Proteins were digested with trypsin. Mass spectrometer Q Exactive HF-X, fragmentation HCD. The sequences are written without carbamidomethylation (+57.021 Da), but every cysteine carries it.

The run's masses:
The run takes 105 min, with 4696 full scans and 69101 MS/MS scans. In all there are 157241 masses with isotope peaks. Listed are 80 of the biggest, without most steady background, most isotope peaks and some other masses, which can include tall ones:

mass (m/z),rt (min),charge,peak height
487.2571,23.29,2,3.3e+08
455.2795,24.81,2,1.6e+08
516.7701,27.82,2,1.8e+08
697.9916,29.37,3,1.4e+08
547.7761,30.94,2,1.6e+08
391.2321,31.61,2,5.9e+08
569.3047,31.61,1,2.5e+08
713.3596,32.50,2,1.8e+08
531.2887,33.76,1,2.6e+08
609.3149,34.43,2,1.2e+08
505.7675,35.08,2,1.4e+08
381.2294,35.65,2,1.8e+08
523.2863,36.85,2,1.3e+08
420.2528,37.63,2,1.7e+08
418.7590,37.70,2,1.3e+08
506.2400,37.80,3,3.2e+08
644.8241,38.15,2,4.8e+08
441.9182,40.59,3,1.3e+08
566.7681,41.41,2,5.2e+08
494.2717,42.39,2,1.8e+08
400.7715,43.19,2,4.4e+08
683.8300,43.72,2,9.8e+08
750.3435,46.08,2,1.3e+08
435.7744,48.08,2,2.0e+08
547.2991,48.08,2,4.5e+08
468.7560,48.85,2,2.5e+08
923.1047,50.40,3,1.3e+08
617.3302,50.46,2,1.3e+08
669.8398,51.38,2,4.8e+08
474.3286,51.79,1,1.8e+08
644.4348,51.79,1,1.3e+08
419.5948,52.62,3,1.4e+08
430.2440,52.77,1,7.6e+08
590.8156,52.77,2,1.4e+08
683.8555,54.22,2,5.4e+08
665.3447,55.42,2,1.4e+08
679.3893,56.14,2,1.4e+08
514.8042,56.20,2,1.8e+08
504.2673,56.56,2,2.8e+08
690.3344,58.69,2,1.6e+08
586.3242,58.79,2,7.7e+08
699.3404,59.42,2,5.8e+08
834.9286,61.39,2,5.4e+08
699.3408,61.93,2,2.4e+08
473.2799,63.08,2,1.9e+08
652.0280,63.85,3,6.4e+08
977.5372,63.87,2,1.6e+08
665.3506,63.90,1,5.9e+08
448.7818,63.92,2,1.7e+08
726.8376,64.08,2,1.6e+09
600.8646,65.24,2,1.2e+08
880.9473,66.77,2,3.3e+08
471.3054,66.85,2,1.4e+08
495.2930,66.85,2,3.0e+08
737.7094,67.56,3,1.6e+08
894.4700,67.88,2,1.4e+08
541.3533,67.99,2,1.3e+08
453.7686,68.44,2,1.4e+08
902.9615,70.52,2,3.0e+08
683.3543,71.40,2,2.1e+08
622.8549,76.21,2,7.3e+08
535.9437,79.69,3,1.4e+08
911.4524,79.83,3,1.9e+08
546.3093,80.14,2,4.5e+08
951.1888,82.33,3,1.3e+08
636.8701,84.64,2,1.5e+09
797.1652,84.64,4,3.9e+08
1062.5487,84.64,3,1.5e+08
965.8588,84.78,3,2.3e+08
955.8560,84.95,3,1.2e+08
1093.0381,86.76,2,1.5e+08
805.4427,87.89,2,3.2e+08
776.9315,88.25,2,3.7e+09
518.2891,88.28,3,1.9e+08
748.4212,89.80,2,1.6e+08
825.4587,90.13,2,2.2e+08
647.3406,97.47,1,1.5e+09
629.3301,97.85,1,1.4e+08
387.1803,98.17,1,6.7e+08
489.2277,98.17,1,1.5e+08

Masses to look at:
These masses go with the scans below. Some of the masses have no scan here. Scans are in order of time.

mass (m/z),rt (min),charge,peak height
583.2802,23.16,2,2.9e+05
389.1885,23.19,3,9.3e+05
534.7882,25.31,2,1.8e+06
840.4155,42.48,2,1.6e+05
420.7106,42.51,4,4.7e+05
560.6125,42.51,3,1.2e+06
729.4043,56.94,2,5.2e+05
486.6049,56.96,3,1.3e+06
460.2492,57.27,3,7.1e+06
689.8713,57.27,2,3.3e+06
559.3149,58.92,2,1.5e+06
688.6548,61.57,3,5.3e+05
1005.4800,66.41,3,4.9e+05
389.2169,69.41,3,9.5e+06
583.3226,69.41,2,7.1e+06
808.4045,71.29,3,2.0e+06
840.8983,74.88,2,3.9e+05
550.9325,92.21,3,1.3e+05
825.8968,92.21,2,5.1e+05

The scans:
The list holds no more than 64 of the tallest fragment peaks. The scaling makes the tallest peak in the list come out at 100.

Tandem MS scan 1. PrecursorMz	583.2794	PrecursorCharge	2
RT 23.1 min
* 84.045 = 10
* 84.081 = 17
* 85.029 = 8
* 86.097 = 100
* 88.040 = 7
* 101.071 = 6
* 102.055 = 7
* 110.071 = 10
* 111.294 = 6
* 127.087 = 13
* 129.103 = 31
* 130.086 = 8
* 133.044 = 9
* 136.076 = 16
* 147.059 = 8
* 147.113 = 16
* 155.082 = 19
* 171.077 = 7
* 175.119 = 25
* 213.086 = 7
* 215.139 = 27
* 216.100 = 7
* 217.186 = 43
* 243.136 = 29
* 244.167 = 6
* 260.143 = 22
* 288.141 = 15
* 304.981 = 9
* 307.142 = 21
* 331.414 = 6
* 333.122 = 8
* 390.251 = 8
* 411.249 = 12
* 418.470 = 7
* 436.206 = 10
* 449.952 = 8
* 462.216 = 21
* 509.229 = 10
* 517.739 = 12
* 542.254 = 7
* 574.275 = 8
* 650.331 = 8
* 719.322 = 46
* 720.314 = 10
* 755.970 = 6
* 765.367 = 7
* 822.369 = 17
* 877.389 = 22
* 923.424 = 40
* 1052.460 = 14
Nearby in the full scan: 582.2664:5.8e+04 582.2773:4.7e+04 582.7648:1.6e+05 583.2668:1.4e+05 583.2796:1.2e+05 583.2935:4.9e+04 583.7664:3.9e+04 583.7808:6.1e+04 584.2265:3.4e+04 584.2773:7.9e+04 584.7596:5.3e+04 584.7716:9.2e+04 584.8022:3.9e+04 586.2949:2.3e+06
Best match: IETGDEMSKR
Match probability: 0.99
Competing matches: n/a
Marked peaks:
84.045 imm E-H2O
84.081 imm K-NH3
86.097 imm L/I
88.040 imm D
102.055 imm E
175.119 y1
215.139 a2
243.136 b2
390.251 y3
462.216 y8^2
517.739 y9-H2O^2
574.275 precursor-H2O^2
650.331 y5
765.367 y6
822.369 y7
923.424 y8
1052.460 y9

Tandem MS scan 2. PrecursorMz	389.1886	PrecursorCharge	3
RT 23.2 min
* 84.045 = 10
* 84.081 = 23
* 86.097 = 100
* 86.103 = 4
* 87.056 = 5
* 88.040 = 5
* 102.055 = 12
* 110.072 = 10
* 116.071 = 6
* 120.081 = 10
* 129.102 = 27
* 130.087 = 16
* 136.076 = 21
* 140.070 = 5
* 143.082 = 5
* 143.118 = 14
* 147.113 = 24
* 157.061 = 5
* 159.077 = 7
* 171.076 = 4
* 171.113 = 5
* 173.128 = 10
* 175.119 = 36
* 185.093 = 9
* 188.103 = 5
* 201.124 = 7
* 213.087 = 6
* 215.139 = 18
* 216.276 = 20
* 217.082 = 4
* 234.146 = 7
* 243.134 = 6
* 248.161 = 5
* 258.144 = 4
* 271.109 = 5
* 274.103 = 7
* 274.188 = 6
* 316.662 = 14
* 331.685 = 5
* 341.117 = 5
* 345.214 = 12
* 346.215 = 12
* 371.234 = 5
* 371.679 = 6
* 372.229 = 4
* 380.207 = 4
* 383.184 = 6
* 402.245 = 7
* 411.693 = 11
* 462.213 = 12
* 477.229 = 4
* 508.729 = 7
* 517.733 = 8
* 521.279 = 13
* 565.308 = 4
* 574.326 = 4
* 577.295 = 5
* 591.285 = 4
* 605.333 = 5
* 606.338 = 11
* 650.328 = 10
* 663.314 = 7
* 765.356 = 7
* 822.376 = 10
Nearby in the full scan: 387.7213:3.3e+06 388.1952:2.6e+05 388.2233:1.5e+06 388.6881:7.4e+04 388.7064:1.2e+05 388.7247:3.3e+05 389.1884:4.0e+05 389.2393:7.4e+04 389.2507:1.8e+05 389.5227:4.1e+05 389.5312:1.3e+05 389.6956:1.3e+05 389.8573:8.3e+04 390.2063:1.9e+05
Same neutral mass as scan 1, at another charge and at about the same time. The peaks in common include scan 1's b2, y1, y5, y6, y7 and y8^2.
Best match: IETGDEMSKR
Match probability: 0.99
Competing matches: n/a
Marked peaks:
84.045 imm E-H2O
84.081 imm K-NH3
86.097 imm L/I
88.040 imm D
102.055 imm E
175.119 y1
215.139 a2
243.134 b2
274.103 internal TGD
316.662 y5-H2O^2
383.184 y6^2
411.693 y7^2
462.213 y8^2
517.733 y9-H2O^2
521.279 y4
650.328 y5
765.356 y6
822.376 y7

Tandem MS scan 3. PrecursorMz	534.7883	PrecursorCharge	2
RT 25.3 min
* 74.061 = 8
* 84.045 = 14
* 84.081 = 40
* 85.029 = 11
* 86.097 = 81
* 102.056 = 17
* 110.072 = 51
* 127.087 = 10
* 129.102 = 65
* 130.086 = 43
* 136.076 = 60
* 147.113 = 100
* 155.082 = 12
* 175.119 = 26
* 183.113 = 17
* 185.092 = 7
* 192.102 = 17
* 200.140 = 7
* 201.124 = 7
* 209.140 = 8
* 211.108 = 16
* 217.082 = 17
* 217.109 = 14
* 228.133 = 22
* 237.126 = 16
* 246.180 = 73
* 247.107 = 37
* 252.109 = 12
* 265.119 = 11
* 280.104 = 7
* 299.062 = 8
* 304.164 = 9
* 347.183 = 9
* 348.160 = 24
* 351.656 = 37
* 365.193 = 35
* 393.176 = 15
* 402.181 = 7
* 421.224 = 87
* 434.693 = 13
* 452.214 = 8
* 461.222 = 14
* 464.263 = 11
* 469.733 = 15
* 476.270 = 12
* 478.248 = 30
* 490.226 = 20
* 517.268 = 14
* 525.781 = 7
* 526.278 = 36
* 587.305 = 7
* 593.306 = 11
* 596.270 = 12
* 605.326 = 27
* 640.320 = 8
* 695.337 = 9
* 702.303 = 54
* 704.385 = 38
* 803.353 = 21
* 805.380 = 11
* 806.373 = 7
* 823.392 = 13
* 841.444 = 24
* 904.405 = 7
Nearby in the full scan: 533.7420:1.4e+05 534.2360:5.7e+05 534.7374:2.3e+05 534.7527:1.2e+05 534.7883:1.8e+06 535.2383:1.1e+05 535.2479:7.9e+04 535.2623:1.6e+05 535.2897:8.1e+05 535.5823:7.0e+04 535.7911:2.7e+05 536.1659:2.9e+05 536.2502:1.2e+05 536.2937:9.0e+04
Best match: LNHVETEVK
Match probability: 0.99
Competing matches: n/a
Marked peaks:
74.061 imm T
84.045 imm E-H2O
84.081 imm K-NH3
86.097 imm L/I
102.056 imm E
110.072 imm H
129.102 y1-H2O
130.086 y1-NH3
147.113 y1
200.140 a2
211.108 b2-NH3
228.133 b2
246.180 y2
252.109 internal NH
347.183 b3-H2O
348.160 b3-NH3
365.193 b3
421.224 y7^2
464.263 b4
469.733 y8-NH3^2
476.270 y4
478.248 y8^2
525.781 precursor-H2O^2
526.278 precursor-NH3^2
587.305 y5-H2O
593.306 b5
605.326 y5
704.385 y6
805.380 b7-H2O
806.373 b7-NH3
823.392 b7
841.444 y7

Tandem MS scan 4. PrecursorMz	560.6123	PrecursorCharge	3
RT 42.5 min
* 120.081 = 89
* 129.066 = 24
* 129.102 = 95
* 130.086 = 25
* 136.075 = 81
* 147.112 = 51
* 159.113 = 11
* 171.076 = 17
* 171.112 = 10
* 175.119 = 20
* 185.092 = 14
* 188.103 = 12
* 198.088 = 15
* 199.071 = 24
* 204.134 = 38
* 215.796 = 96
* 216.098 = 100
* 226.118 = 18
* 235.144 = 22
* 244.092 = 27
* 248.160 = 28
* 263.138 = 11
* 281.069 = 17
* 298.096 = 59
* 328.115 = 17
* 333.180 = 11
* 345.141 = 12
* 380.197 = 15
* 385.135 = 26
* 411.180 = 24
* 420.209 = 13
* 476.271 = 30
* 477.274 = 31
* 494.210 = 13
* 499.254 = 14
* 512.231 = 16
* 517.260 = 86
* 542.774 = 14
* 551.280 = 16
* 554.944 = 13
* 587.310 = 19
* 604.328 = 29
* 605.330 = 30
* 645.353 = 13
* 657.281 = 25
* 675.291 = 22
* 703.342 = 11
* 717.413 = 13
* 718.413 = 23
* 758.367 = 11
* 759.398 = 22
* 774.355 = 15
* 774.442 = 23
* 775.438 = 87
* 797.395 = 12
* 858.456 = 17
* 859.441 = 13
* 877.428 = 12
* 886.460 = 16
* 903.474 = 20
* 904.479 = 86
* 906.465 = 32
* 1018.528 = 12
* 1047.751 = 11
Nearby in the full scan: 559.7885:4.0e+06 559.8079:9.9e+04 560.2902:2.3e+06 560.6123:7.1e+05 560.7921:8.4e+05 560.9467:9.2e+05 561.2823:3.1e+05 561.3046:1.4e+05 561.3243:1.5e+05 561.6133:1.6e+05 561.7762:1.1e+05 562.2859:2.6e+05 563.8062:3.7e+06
Best match: CHLTYVFNKPSEGK
Match probability: 0.99
Competing matches: n/a
Marked peaks:
120.081 imm F
129.102 y1-H2O
130.086 y1-NH3
136.075 imm Y
147.112 y1
204.134 y2
298.096 b2
333.180 y3
380.197 y7^2
411.180 b3
420.209 y4
494.210 b4-H2O
499.254 y5-H2O
512.231 b4
517.260 y5
645.353 y6
657.281 b5-H2O
675.291 b5
759.398 y7
774.355 b6
906.465 y8

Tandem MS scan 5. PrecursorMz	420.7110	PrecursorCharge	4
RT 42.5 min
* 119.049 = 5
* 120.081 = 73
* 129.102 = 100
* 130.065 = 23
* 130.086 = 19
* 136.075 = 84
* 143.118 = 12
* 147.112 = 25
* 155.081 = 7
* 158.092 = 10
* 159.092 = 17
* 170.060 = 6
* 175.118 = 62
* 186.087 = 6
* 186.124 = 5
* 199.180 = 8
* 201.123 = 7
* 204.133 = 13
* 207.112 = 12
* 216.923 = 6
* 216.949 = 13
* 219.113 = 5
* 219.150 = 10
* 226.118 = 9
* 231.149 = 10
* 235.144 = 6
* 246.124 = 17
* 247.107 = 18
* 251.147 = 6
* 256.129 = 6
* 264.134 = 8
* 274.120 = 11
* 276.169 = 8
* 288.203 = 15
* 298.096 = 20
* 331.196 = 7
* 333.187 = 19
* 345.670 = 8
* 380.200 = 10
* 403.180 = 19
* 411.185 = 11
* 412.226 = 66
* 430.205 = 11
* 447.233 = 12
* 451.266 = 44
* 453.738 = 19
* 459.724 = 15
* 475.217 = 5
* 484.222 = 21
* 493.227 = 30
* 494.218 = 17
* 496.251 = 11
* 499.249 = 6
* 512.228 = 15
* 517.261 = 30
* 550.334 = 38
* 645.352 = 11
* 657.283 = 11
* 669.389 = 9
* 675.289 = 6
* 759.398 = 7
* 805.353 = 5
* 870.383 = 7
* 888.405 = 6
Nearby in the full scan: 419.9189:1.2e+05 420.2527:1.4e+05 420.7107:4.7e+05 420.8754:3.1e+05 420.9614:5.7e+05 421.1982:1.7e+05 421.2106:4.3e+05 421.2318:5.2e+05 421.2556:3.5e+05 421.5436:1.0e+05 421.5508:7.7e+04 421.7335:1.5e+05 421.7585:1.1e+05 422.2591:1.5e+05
Same neutral mass as scan 4, at another charge and at about the same time. The peaks in common include that scan's b4, b5, y1, y2, y5, y6, y7 and y7^2.
Best match: CHLTYVFNKPSEGK
Match probability: 0.99
Competing matches: n/a
Marked peaks:
120.081 imm F
129.102 y1-H2O
130.086 y1-NH3
136.075 imm Y
147.112 y1
186.124 y2-H2O
204.133 y2
298.096 b2
380.200 y7^2
403.180 y4-NH3
411.185 b3
453.738 y8^2
494.218 b4-H2O
499.249 y5-H2O
512.228 b4
517.261 y5
645.352 y6
657.283 b5-H2O
675.289 b5
759.398 y7

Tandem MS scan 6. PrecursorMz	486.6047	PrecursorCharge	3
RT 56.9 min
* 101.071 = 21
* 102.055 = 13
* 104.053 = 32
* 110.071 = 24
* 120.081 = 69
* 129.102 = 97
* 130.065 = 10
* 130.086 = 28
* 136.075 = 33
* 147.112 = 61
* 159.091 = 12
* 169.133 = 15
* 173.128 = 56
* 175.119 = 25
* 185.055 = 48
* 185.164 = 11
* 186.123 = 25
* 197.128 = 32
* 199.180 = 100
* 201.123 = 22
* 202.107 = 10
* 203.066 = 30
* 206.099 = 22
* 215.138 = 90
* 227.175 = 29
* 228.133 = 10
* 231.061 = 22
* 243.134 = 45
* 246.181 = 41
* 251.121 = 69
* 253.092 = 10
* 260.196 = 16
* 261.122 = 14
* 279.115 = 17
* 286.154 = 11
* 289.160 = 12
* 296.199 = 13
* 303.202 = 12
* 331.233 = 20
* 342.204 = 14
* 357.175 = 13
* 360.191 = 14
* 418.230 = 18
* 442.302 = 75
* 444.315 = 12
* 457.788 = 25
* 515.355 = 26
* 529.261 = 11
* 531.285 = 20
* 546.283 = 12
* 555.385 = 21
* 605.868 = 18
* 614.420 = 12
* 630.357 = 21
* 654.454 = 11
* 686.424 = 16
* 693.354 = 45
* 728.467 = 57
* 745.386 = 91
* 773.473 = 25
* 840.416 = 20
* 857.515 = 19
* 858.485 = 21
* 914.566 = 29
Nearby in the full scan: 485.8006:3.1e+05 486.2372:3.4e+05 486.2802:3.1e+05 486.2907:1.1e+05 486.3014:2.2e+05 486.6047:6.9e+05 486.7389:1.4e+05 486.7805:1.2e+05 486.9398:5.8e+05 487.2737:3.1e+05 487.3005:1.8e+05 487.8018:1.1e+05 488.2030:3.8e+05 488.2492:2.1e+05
Best match: DDQGKPYVLPVVK
Match probability: 0.99
Competing matches: n/a
Marked peaks:
101.071 imm Q
129.102 y1-H2O
130.086 y1-NH3
136.075 imm Y
147.112 y1
173.128 y3^2
203.066 a2
231.061 b2
246.181 y2
296.199 internal PVV
360.191 internal PYV
442.302 y4
457.788 y8^2
555.385 y5
605.868 y11-NH3^2
654.454 y6
914.566 y8
Looks chimeric with: LENVAIALK, charge 2, m/z 485.80; its peaks: b2 243.134, y2 260.196, y3 331.233, b3 357.175, y4 444.315, y5 515.355, y6 614.420, y7 728.467

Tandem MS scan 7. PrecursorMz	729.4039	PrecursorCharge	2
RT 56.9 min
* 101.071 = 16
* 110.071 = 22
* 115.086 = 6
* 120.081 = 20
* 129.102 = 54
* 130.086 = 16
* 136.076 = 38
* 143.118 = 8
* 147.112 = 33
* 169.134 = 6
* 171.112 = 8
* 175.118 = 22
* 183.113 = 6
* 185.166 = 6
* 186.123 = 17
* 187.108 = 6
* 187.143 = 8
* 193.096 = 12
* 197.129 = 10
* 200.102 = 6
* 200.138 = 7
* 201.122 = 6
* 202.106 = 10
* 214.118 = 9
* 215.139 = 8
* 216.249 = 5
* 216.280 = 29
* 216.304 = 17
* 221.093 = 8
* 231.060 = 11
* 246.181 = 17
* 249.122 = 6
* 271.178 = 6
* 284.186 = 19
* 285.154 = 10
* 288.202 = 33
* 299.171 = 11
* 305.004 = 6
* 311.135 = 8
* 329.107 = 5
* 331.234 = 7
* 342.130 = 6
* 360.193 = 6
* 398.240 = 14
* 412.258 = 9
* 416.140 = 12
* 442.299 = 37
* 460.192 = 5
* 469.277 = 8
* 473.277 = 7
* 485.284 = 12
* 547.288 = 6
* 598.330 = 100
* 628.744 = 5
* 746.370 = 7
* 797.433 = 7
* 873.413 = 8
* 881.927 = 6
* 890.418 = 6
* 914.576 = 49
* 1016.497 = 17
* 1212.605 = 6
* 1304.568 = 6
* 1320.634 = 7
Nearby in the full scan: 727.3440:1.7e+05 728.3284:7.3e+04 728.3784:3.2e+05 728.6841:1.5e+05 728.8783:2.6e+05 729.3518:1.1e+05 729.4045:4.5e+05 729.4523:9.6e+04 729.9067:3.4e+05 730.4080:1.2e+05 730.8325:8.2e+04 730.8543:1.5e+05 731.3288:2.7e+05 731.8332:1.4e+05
Same neutral mass as scan 6, in a different charge state and at about the same time. Shared peaks include scan 6's b2, y1, y2, y4 and y8.
Best match: DDQGKPYVLPVVK
Match probability: 0.99
Competing matches: n/a
Marked peaks:
101.071 imm Q
129.102 y1-H2O
130.086 y1-NH3
136.076 imm Y
147.112 y1
231.060 b2
246.181 y2
360.193 internal PYV
416.140 b4
442.299 y4
914.576 y8
1016.497 b9
1212.605 b11

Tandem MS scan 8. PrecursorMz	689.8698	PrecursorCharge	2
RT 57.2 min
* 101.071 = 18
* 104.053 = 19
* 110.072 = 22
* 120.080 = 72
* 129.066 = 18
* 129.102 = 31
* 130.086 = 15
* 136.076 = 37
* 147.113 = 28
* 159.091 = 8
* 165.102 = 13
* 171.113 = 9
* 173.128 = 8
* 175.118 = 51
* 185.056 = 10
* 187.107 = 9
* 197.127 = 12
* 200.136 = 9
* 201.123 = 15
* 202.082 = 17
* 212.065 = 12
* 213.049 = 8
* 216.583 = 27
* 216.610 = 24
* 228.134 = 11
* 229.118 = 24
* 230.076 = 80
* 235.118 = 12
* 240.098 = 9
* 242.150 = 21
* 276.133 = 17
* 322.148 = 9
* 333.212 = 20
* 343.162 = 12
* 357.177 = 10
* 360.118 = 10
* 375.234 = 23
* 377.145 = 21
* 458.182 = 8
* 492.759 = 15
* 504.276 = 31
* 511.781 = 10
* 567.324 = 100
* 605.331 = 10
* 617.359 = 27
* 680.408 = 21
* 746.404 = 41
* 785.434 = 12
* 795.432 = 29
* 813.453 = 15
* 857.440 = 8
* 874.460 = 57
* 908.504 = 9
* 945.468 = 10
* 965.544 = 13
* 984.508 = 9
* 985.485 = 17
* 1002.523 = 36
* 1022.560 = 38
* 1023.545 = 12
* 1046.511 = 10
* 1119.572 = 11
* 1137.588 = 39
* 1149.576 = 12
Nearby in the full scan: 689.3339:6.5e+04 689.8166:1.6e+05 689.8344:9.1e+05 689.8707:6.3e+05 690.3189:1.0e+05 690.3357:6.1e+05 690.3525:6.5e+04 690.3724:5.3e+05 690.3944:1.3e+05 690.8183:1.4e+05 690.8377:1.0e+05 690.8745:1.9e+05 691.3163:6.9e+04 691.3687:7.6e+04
Best match: GALDGGLDIPHSVK
Match probability: 0.99
Competing matches: n/a
Marked peaks:
101.071 a2
110.072 imm H
129.066 b2
129.102 y1-H2O
130.086 y1-NH3
147.113 y1
228.134 internal GGL
230.076 internal DGG
242.150 b3
322.148 internal PHS
333.212 y3
343.162 internal LDGG
357.177 b4
511.781 y10^2
567.324 y5
680.408 y6
795.432 y7
965.544 y9
1022.560 y10
1046.511 b11
1119.572 y11-H2O
1137.588 y11

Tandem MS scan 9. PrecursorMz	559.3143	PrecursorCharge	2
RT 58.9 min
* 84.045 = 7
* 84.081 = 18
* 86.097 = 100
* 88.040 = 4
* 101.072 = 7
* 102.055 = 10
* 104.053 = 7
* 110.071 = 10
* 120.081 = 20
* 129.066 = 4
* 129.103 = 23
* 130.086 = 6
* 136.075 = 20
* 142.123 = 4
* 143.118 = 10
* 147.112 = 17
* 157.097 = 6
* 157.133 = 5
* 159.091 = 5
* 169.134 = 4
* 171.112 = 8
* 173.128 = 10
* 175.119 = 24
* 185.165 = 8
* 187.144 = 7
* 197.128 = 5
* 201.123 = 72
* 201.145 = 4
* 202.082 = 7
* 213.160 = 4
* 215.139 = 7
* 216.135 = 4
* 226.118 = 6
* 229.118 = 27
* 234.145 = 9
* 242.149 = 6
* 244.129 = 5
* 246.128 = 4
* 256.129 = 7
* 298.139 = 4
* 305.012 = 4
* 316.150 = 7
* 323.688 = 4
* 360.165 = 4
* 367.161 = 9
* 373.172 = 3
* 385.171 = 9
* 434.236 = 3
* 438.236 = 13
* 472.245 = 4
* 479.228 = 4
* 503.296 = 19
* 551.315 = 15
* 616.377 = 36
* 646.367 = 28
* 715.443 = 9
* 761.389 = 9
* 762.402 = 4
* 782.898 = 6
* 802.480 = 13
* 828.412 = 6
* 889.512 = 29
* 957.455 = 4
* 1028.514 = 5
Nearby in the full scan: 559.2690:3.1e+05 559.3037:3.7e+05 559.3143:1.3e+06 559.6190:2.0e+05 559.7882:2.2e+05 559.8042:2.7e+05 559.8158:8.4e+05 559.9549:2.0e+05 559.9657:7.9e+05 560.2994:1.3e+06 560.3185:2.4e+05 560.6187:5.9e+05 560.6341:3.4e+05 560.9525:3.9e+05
Best match: DLSSVITVQR
Match probability: 0.99
Competing matches: n/a
Marked peaks:
84.045 imm Q-NH3
86.097 imm L/I
88.040 a1
101.072 imm Q
175.119 y1
185.165 internal VI-CO
187.144 internal IT-CO
197.128 internal IT-H2O
201.123 a2
213.160 internal VI
215.139 internal IT
229.118 b2
298.139 b3-H2O
316.150 b3
385.171 b4-H2O
503.296 y4
616.377 y5
715.443 y6
802.480 y7
889.512 y8

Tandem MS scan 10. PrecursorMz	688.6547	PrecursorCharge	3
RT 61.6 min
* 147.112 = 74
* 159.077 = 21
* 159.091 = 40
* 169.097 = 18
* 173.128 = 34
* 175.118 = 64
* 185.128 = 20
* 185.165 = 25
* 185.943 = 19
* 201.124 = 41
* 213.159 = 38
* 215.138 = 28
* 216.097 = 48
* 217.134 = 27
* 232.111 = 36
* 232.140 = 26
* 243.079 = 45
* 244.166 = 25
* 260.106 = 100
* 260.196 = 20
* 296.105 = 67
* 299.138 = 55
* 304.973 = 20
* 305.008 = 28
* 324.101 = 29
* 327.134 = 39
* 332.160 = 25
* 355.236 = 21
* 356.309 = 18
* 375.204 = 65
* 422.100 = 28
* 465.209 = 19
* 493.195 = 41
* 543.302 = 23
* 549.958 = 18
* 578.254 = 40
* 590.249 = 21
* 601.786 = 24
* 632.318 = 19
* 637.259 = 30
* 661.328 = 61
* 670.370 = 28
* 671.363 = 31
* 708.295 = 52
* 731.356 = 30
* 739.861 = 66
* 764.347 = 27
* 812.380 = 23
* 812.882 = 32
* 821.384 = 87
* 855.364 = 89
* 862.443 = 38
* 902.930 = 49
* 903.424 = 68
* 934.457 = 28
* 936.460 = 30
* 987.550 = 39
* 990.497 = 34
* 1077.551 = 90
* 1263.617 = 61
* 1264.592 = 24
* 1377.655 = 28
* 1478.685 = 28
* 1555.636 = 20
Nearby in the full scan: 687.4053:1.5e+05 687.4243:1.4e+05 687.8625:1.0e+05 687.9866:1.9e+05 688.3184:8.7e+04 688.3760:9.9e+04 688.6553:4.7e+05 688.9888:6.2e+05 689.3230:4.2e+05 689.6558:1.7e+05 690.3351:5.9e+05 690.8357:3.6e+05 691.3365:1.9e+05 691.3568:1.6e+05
Best match: VCYYTNWSQYRPAPMK
Match probability: 0.99
Competing matches: n/a
Marked peaks:
147.112 y1
159.091 imm W
232.111 a2
260.106 b2
375.204 y3
543.302 y5
632.318 y10^2
731.356 y12-NH3^2
739.861 y12^2
812.380 y13-H2O^2
812.882 y13-NH3^2
821.384 y13^2
902.930 y14^2
903.424 y14^2 13C
1077.551 y9
1263.617 y10
1377.655 y11

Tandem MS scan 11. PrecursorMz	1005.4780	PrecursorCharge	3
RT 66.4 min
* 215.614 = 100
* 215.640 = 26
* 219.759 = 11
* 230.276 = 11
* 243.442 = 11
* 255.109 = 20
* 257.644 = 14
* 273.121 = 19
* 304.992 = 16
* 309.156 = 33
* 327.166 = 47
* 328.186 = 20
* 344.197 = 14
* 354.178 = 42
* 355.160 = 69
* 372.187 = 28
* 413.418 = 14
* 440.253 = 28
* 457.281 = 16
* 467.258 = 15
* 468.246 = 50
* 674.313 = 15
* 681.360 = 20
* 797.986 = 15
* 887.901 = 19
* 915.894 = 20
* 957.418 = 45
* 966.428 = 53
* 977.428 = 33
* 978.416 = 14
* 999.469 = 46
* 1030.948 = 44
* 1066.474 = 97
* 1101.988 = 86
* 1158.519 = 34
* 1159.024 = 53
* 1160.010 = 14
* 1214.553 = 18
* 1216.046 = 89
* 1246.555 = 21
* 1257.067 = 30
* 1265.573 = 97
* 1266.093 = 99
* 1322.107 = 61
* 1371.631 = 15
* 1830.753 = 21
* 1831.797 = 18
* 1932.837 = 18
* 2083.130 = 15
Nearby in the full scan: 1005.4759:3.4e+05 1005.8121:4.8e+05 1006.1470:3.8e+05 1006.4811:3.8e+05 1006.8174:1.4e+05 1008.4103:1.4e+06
Best match: QGSVIVDLAAETGGNCEVTRPGESYNYK
Match probability: 0.90
Competing matches: n/a
Marked peaks:
255.109 b3-H2O
273.121 b3
328.186 internal IVD
354.178 b4-H2O
355.160 b4-NH3
372.187 b4
467.258 b5-H2O
468.246 b5-NH3
674.313 y5
681.360 b7-H2O
915.894 y16^2
957.418 y8
966.428 y17^2
999.469 precursor-H2O^3
1030.948 y18^2
1066.474 y19^2
1101.988 y20^2
1158.519 y21^2
1159.024 y21^2 13C
1214.553 b24^2
1216.046 y22^2
1257.067 y23-NH3^2
1265.573 y23^2
1322.107 y24^2
1371.631 y25^2

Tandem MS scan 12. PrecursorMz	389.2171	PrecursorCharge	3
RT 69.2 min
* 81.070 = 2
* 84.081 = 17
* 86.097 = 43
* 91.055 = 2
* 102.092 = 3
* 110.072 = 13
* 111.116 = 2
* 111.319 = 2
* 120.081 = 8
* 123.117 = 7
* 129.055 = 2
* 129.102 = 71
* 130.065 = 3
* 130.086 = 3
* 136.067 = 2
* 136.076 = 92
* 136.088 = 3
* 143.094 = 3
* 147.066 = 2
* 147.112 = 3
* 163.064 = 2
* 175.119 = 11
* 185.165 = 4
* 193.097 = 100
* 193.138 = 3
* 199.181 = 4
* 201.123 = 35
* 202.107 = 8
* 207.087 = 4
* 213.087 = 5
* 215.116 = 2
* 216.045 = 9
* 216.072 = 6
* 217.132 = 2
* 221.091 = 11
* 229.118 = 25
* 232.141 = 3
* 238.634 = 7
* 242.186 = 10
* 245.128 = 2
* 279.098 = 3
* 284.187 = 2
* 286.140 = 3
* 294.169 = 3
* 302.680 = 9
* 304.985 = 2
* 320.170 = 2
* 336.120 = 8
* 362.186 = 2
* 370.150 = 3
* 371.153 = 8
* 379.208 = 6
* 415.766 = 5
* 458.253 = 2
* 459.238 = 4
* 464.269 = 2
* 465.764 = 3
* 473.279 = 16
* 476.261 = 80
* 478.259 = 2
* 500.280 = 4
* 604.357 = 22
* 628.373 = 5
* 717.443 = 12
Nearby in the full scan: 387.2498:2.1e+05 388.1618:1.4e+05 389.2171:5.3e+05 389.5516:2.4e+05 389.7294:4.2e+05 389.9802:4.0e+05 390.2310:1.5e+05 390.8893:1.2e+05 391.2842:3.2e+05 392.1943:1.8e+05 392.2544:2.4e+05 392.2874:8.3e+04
Best match: GYDLLKPFGR
Match probability: 0.99
Competing matches: n/a
Marked peaks:
84.081 imm K-NH3
86.097 imm L/I
120.081 imm F
136.076 imm Y
175.119 y1
193.097 a2
201.123 internal DL-CO
215.116 y2-NH3
217.132 internal PF-CO
221.091 b2
229.118 internal DL
232.141 y2
238.634 y4^2
242.186 internal LK
245.128 internal PF
279.098 internal YD
294.169 y5-NH3^2
302.680 y5^2
336.120 b3
362.186 y3-NH3
379.208 y3
415.766 y7^2
458.253 y4-H2O
459.238 y4-NH3
464.269 y8-H2O^2
473.279 y8^2
476.261 y4
604.357 y5
717.443 y6

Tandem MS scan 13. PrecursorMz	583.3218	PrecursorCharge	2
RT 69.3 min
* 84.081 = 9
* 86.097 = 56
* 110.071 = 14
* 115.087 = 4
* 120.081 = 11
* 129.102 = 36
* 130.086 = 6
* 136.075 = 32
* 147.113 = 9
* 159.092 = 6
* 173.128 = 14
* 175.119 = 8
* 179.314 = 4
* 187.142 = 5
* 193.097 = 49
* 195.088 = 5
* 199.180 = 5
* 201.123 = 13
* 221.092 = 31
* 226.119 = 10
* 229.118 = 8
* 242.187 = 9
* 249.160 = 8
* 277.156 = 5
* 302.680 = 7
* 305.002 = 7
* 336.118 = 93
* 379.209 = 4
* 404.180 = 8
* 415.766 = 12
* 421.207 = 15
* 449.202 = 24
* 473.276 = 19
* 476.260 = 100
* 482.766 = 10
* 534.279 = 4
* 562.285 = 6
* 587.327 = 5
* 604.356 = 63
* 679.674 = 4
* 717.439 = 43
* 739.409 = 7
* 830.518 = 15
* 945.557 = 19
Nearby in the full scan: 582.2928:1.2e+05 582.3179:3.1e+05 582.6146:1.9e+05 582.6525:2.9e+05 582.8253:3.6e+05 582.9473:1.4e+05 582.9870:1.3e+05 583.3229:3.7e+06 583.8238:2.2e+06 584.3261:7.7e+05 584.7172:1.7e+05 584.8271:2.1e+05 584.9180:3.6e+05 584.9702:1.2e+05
The same neutral mass as scan 12, in a different charge state and at about the same time. Recurring here: scan 12's y1, y3, y4, y5, y5^2, y6, y7^2 and y8^2.
Best match: GYDLLKPFGR
Match probability: 0.99
Competing matches: n/a
Marked peaks:
84.081 imm K-NH3
86.097 imm L/I
120.081 imm F
136.075 imm Y
175.119 y1
193.097 a2
201.123 internal DL-CO
221.092 b2
229.118 internal DL
242.187 internal LK
302.680 y5^2
336.118 b3
379.209 y3
415.766 y7^2
421.207 a4
449.202 b4
473.276 y8^2
476.260 y4
562.285 b5
587.327 y5-NH3
604.356 y5
717.439 y6
830.518 y7
945.557 y8

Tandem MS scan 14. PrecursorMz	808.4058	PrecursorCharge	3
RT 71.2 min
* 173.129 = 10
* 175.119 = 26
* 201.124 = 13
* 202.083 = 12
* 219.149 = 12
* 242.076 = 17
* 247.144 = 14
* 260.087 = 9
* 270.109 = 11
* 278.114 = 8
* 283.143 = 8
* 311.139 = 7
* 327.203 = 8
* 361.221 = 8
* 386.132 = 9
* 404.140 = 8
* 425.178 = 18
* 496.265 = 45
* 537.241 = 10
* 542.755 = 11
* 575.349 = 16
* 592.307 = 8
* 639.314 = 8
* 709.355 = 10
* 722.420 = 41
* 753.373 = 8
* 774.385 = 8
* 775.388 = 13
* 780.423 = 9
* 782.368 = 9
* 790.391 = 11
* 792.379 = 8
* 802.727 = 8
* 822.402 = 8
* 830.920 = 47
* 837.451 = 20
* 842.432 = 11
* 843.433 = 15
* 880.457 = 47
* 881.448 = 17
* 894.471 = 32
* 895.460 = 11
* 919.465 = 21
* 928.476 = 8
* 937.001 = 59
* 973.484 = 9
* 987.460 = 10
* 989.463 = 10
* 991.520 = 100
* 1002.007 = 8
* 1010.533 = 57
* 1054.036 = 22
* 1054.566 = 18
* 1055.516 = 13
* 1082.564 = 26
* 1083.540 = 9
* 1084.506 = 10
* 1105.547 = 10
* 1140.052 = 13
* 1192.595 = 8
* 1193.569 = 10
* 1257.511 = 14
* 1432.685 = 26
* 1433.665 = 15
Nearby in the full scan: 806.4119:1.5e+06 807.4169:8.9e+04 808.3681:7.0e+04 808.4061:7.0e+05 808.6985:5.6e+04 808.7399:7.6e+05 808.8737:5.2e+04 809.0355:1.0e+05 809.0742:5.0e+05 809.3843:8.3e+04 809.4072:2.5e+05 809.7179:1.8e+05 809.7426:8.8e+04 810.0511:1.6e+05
Best match: GSDGSFLVRPSQSNPGDFTLSVR
Match probability: 0.99
Competing matches: n/a
Marked peaks:
173.129 internal LS-CO
175.119 y1
201.124 internal LS
202.083 internal SN
242.076 b3-H2O
260.087 b3
270.109 internal PGD
361.221 y3
386.132 b5-H2O
404.140 b5
496.265 y9^2
575.349 y5
722.420 y6
802.727 precursor-NH3^3
822.402 y15-NH3^2
830.920 y15^2
837.451 y7
880.457 y16^2
894.471 y8
919.465 b9
928.476 y17-NH3^2
937.001 y17^2
991.520 y9
1002.007 y18-NH3^2
1010.533 y18^2
1054.036 y19^2
1082.564 y20^2
1105.547 y10
1192.595 y11
1432.685 b14

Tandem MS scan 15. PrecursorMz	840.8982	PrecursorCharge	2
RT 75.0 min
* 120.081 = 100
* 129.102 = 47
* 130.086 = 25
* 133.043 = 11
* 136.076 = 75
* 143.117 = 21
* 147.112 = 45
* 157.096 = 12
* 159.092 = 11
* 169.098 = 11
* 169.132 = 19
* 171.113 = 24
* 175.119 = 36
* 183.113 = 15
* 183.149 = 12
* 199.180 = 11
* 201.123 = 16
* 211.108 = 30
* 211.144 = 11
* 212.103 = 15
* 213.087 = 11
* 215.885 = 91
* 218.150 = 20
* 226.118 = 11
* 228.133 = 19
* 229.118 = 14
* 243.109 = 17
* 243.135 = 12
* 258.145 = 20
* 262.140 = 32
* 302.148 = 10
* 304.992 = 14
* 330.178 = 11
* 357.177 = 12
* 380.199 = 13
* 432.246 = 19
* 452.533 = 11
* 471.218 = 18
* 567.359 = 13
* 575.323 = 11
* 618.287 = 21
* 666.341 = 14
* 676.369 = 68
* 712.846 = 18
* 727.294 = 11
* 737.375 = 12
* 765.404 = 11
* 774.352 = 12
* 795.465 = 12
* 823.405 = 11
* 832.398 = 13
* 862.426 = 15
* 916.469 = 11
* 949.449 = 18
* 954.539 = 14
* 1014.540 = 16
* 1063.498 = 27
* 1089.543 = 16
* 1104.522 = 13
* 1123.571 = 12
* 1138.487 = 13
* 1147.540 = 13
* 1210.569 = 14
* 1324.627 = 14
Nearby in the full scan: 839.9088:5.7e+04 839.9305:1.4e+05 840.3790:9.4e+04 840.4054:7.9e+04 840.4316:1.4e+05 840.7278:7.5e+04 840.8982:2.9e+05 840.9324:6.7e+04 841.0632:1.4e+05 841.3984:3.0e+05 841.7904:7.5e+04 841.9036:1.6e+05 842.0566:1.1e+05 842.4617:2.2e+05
Best match: [+42.0106]-SVQNFNSADPFAVDK
Match probability: 0.99
Competing matches: n/a
Marked peaks:
120.081 imm F
129.102 y1-H2O
130.086 y1-NH3
147.112 y1
201.123 a2
211.108 b2-H2O
229.118 b2
262.140 y2
357.177 b3
432.246 y4
471.218 b4
618.287 b5
676.369 y6
774.352 y7-NH3
832.398 precursor-NH3^2
862.426 y8
949.449 y9
1063.498 y10
1210.569 y11
1324.627 y12

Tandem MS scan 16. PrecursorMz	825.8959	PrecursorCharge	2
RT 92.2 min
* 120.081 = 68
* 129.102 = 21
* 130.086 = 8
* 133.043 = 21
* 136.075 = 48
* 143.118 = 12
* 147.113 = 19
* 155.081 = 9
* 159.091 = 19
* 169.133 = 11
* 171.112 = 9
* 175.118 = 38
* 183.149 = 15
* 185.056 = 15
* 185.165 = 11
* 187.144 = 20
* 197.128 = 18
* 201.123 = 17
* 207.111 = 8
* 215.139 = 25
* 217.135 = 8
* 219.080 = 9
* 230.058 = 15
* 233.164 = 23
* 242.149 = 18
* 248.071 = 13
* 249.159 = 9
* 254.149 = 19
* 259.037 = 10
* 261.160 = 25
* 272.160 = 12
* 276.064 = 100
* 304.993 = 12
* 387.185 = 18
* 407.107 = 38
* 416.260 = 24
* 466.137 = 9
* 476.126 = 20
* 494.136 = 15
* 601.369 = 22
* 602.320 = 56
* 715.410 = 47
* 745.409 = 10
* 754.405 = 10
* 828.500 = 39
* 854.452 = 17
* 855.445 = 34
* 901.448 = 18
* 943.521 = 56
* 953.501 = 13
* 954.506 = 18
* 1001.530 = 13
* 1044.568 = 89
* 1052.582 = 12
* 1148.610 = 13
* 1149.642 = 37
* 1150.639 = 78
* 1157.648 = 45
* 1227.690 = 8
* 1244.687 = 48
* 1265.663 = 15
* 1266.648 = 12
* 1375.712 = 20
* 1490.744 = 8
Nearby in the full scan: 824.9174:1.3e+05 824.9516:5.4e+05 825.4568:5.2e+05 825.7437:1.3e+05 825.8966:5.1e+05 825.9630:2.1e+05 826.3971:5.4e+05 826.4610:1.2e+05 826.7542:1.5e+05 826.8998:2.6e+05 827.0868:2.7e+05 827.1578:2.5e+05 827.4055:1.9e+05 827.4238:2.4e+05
Best match: CDMSLTDLLGELQR
Match probability: 0.99
Competing matches: n/a
Marked peaks:
133.043 a1
143.118 internal LG-CO
171.112 internal LG
175.118 y1
187.144 internal LT-CO
197.128 internal LT-H2O
201.123 internal SL
215.139 internal LT
219.080 internal MS
242.149 internal LQ
248.071 a2
276.064 b2
407.107 b3
416.260 y3
466.137 a4
476.126 b4-H2O
494.136 b4
602.320 y5
715.410 y6
828.500 y7
943.521 y8
1044.568 y9
1157.648 y10
1244.687 y11
1375.712 y12
1490.744 y13

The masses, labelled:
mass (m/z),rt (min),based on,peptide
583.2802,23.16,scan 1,IETGDEMSKR
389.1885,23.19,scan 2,IETGDEMSKR
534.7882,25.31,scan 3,LNHVETEVK
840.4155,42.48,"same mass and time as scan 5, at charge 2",CHLTYVFNKPSEGK
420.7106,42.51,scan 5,CHLTYVFNKPSEGK
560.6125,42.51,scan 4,CHLTYVFNKPSEGK
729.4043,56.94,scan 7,DDQGKPYVLPVVK
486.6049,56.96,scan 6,DDQGKPYVLPVVK
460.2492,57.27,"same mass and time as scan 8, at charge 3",GALDGGLDIPHSVK
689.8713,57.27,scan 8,GALDGGLDIPHSVK
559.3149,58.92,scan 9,DLSSVITVQR
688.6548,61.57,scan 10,VCYYTNWSQYRPAPMK
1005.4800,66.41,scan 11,QGSVIVDLAAETGGNCEVTRPGESYNYK
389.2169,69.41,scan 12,GYDLLKPFGR
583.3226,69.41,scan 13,GYDLLKPFGR
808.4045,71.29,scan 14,GSDGSFLVRPSQSNPGDFTLSVR
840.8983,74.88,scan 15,[+42.0106]-SVQNFNSADPFAVDK
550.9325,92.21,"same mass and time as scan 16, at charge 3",CDMSLTDLLGELQR
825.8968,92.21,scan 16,CDMSLTDLLGELQR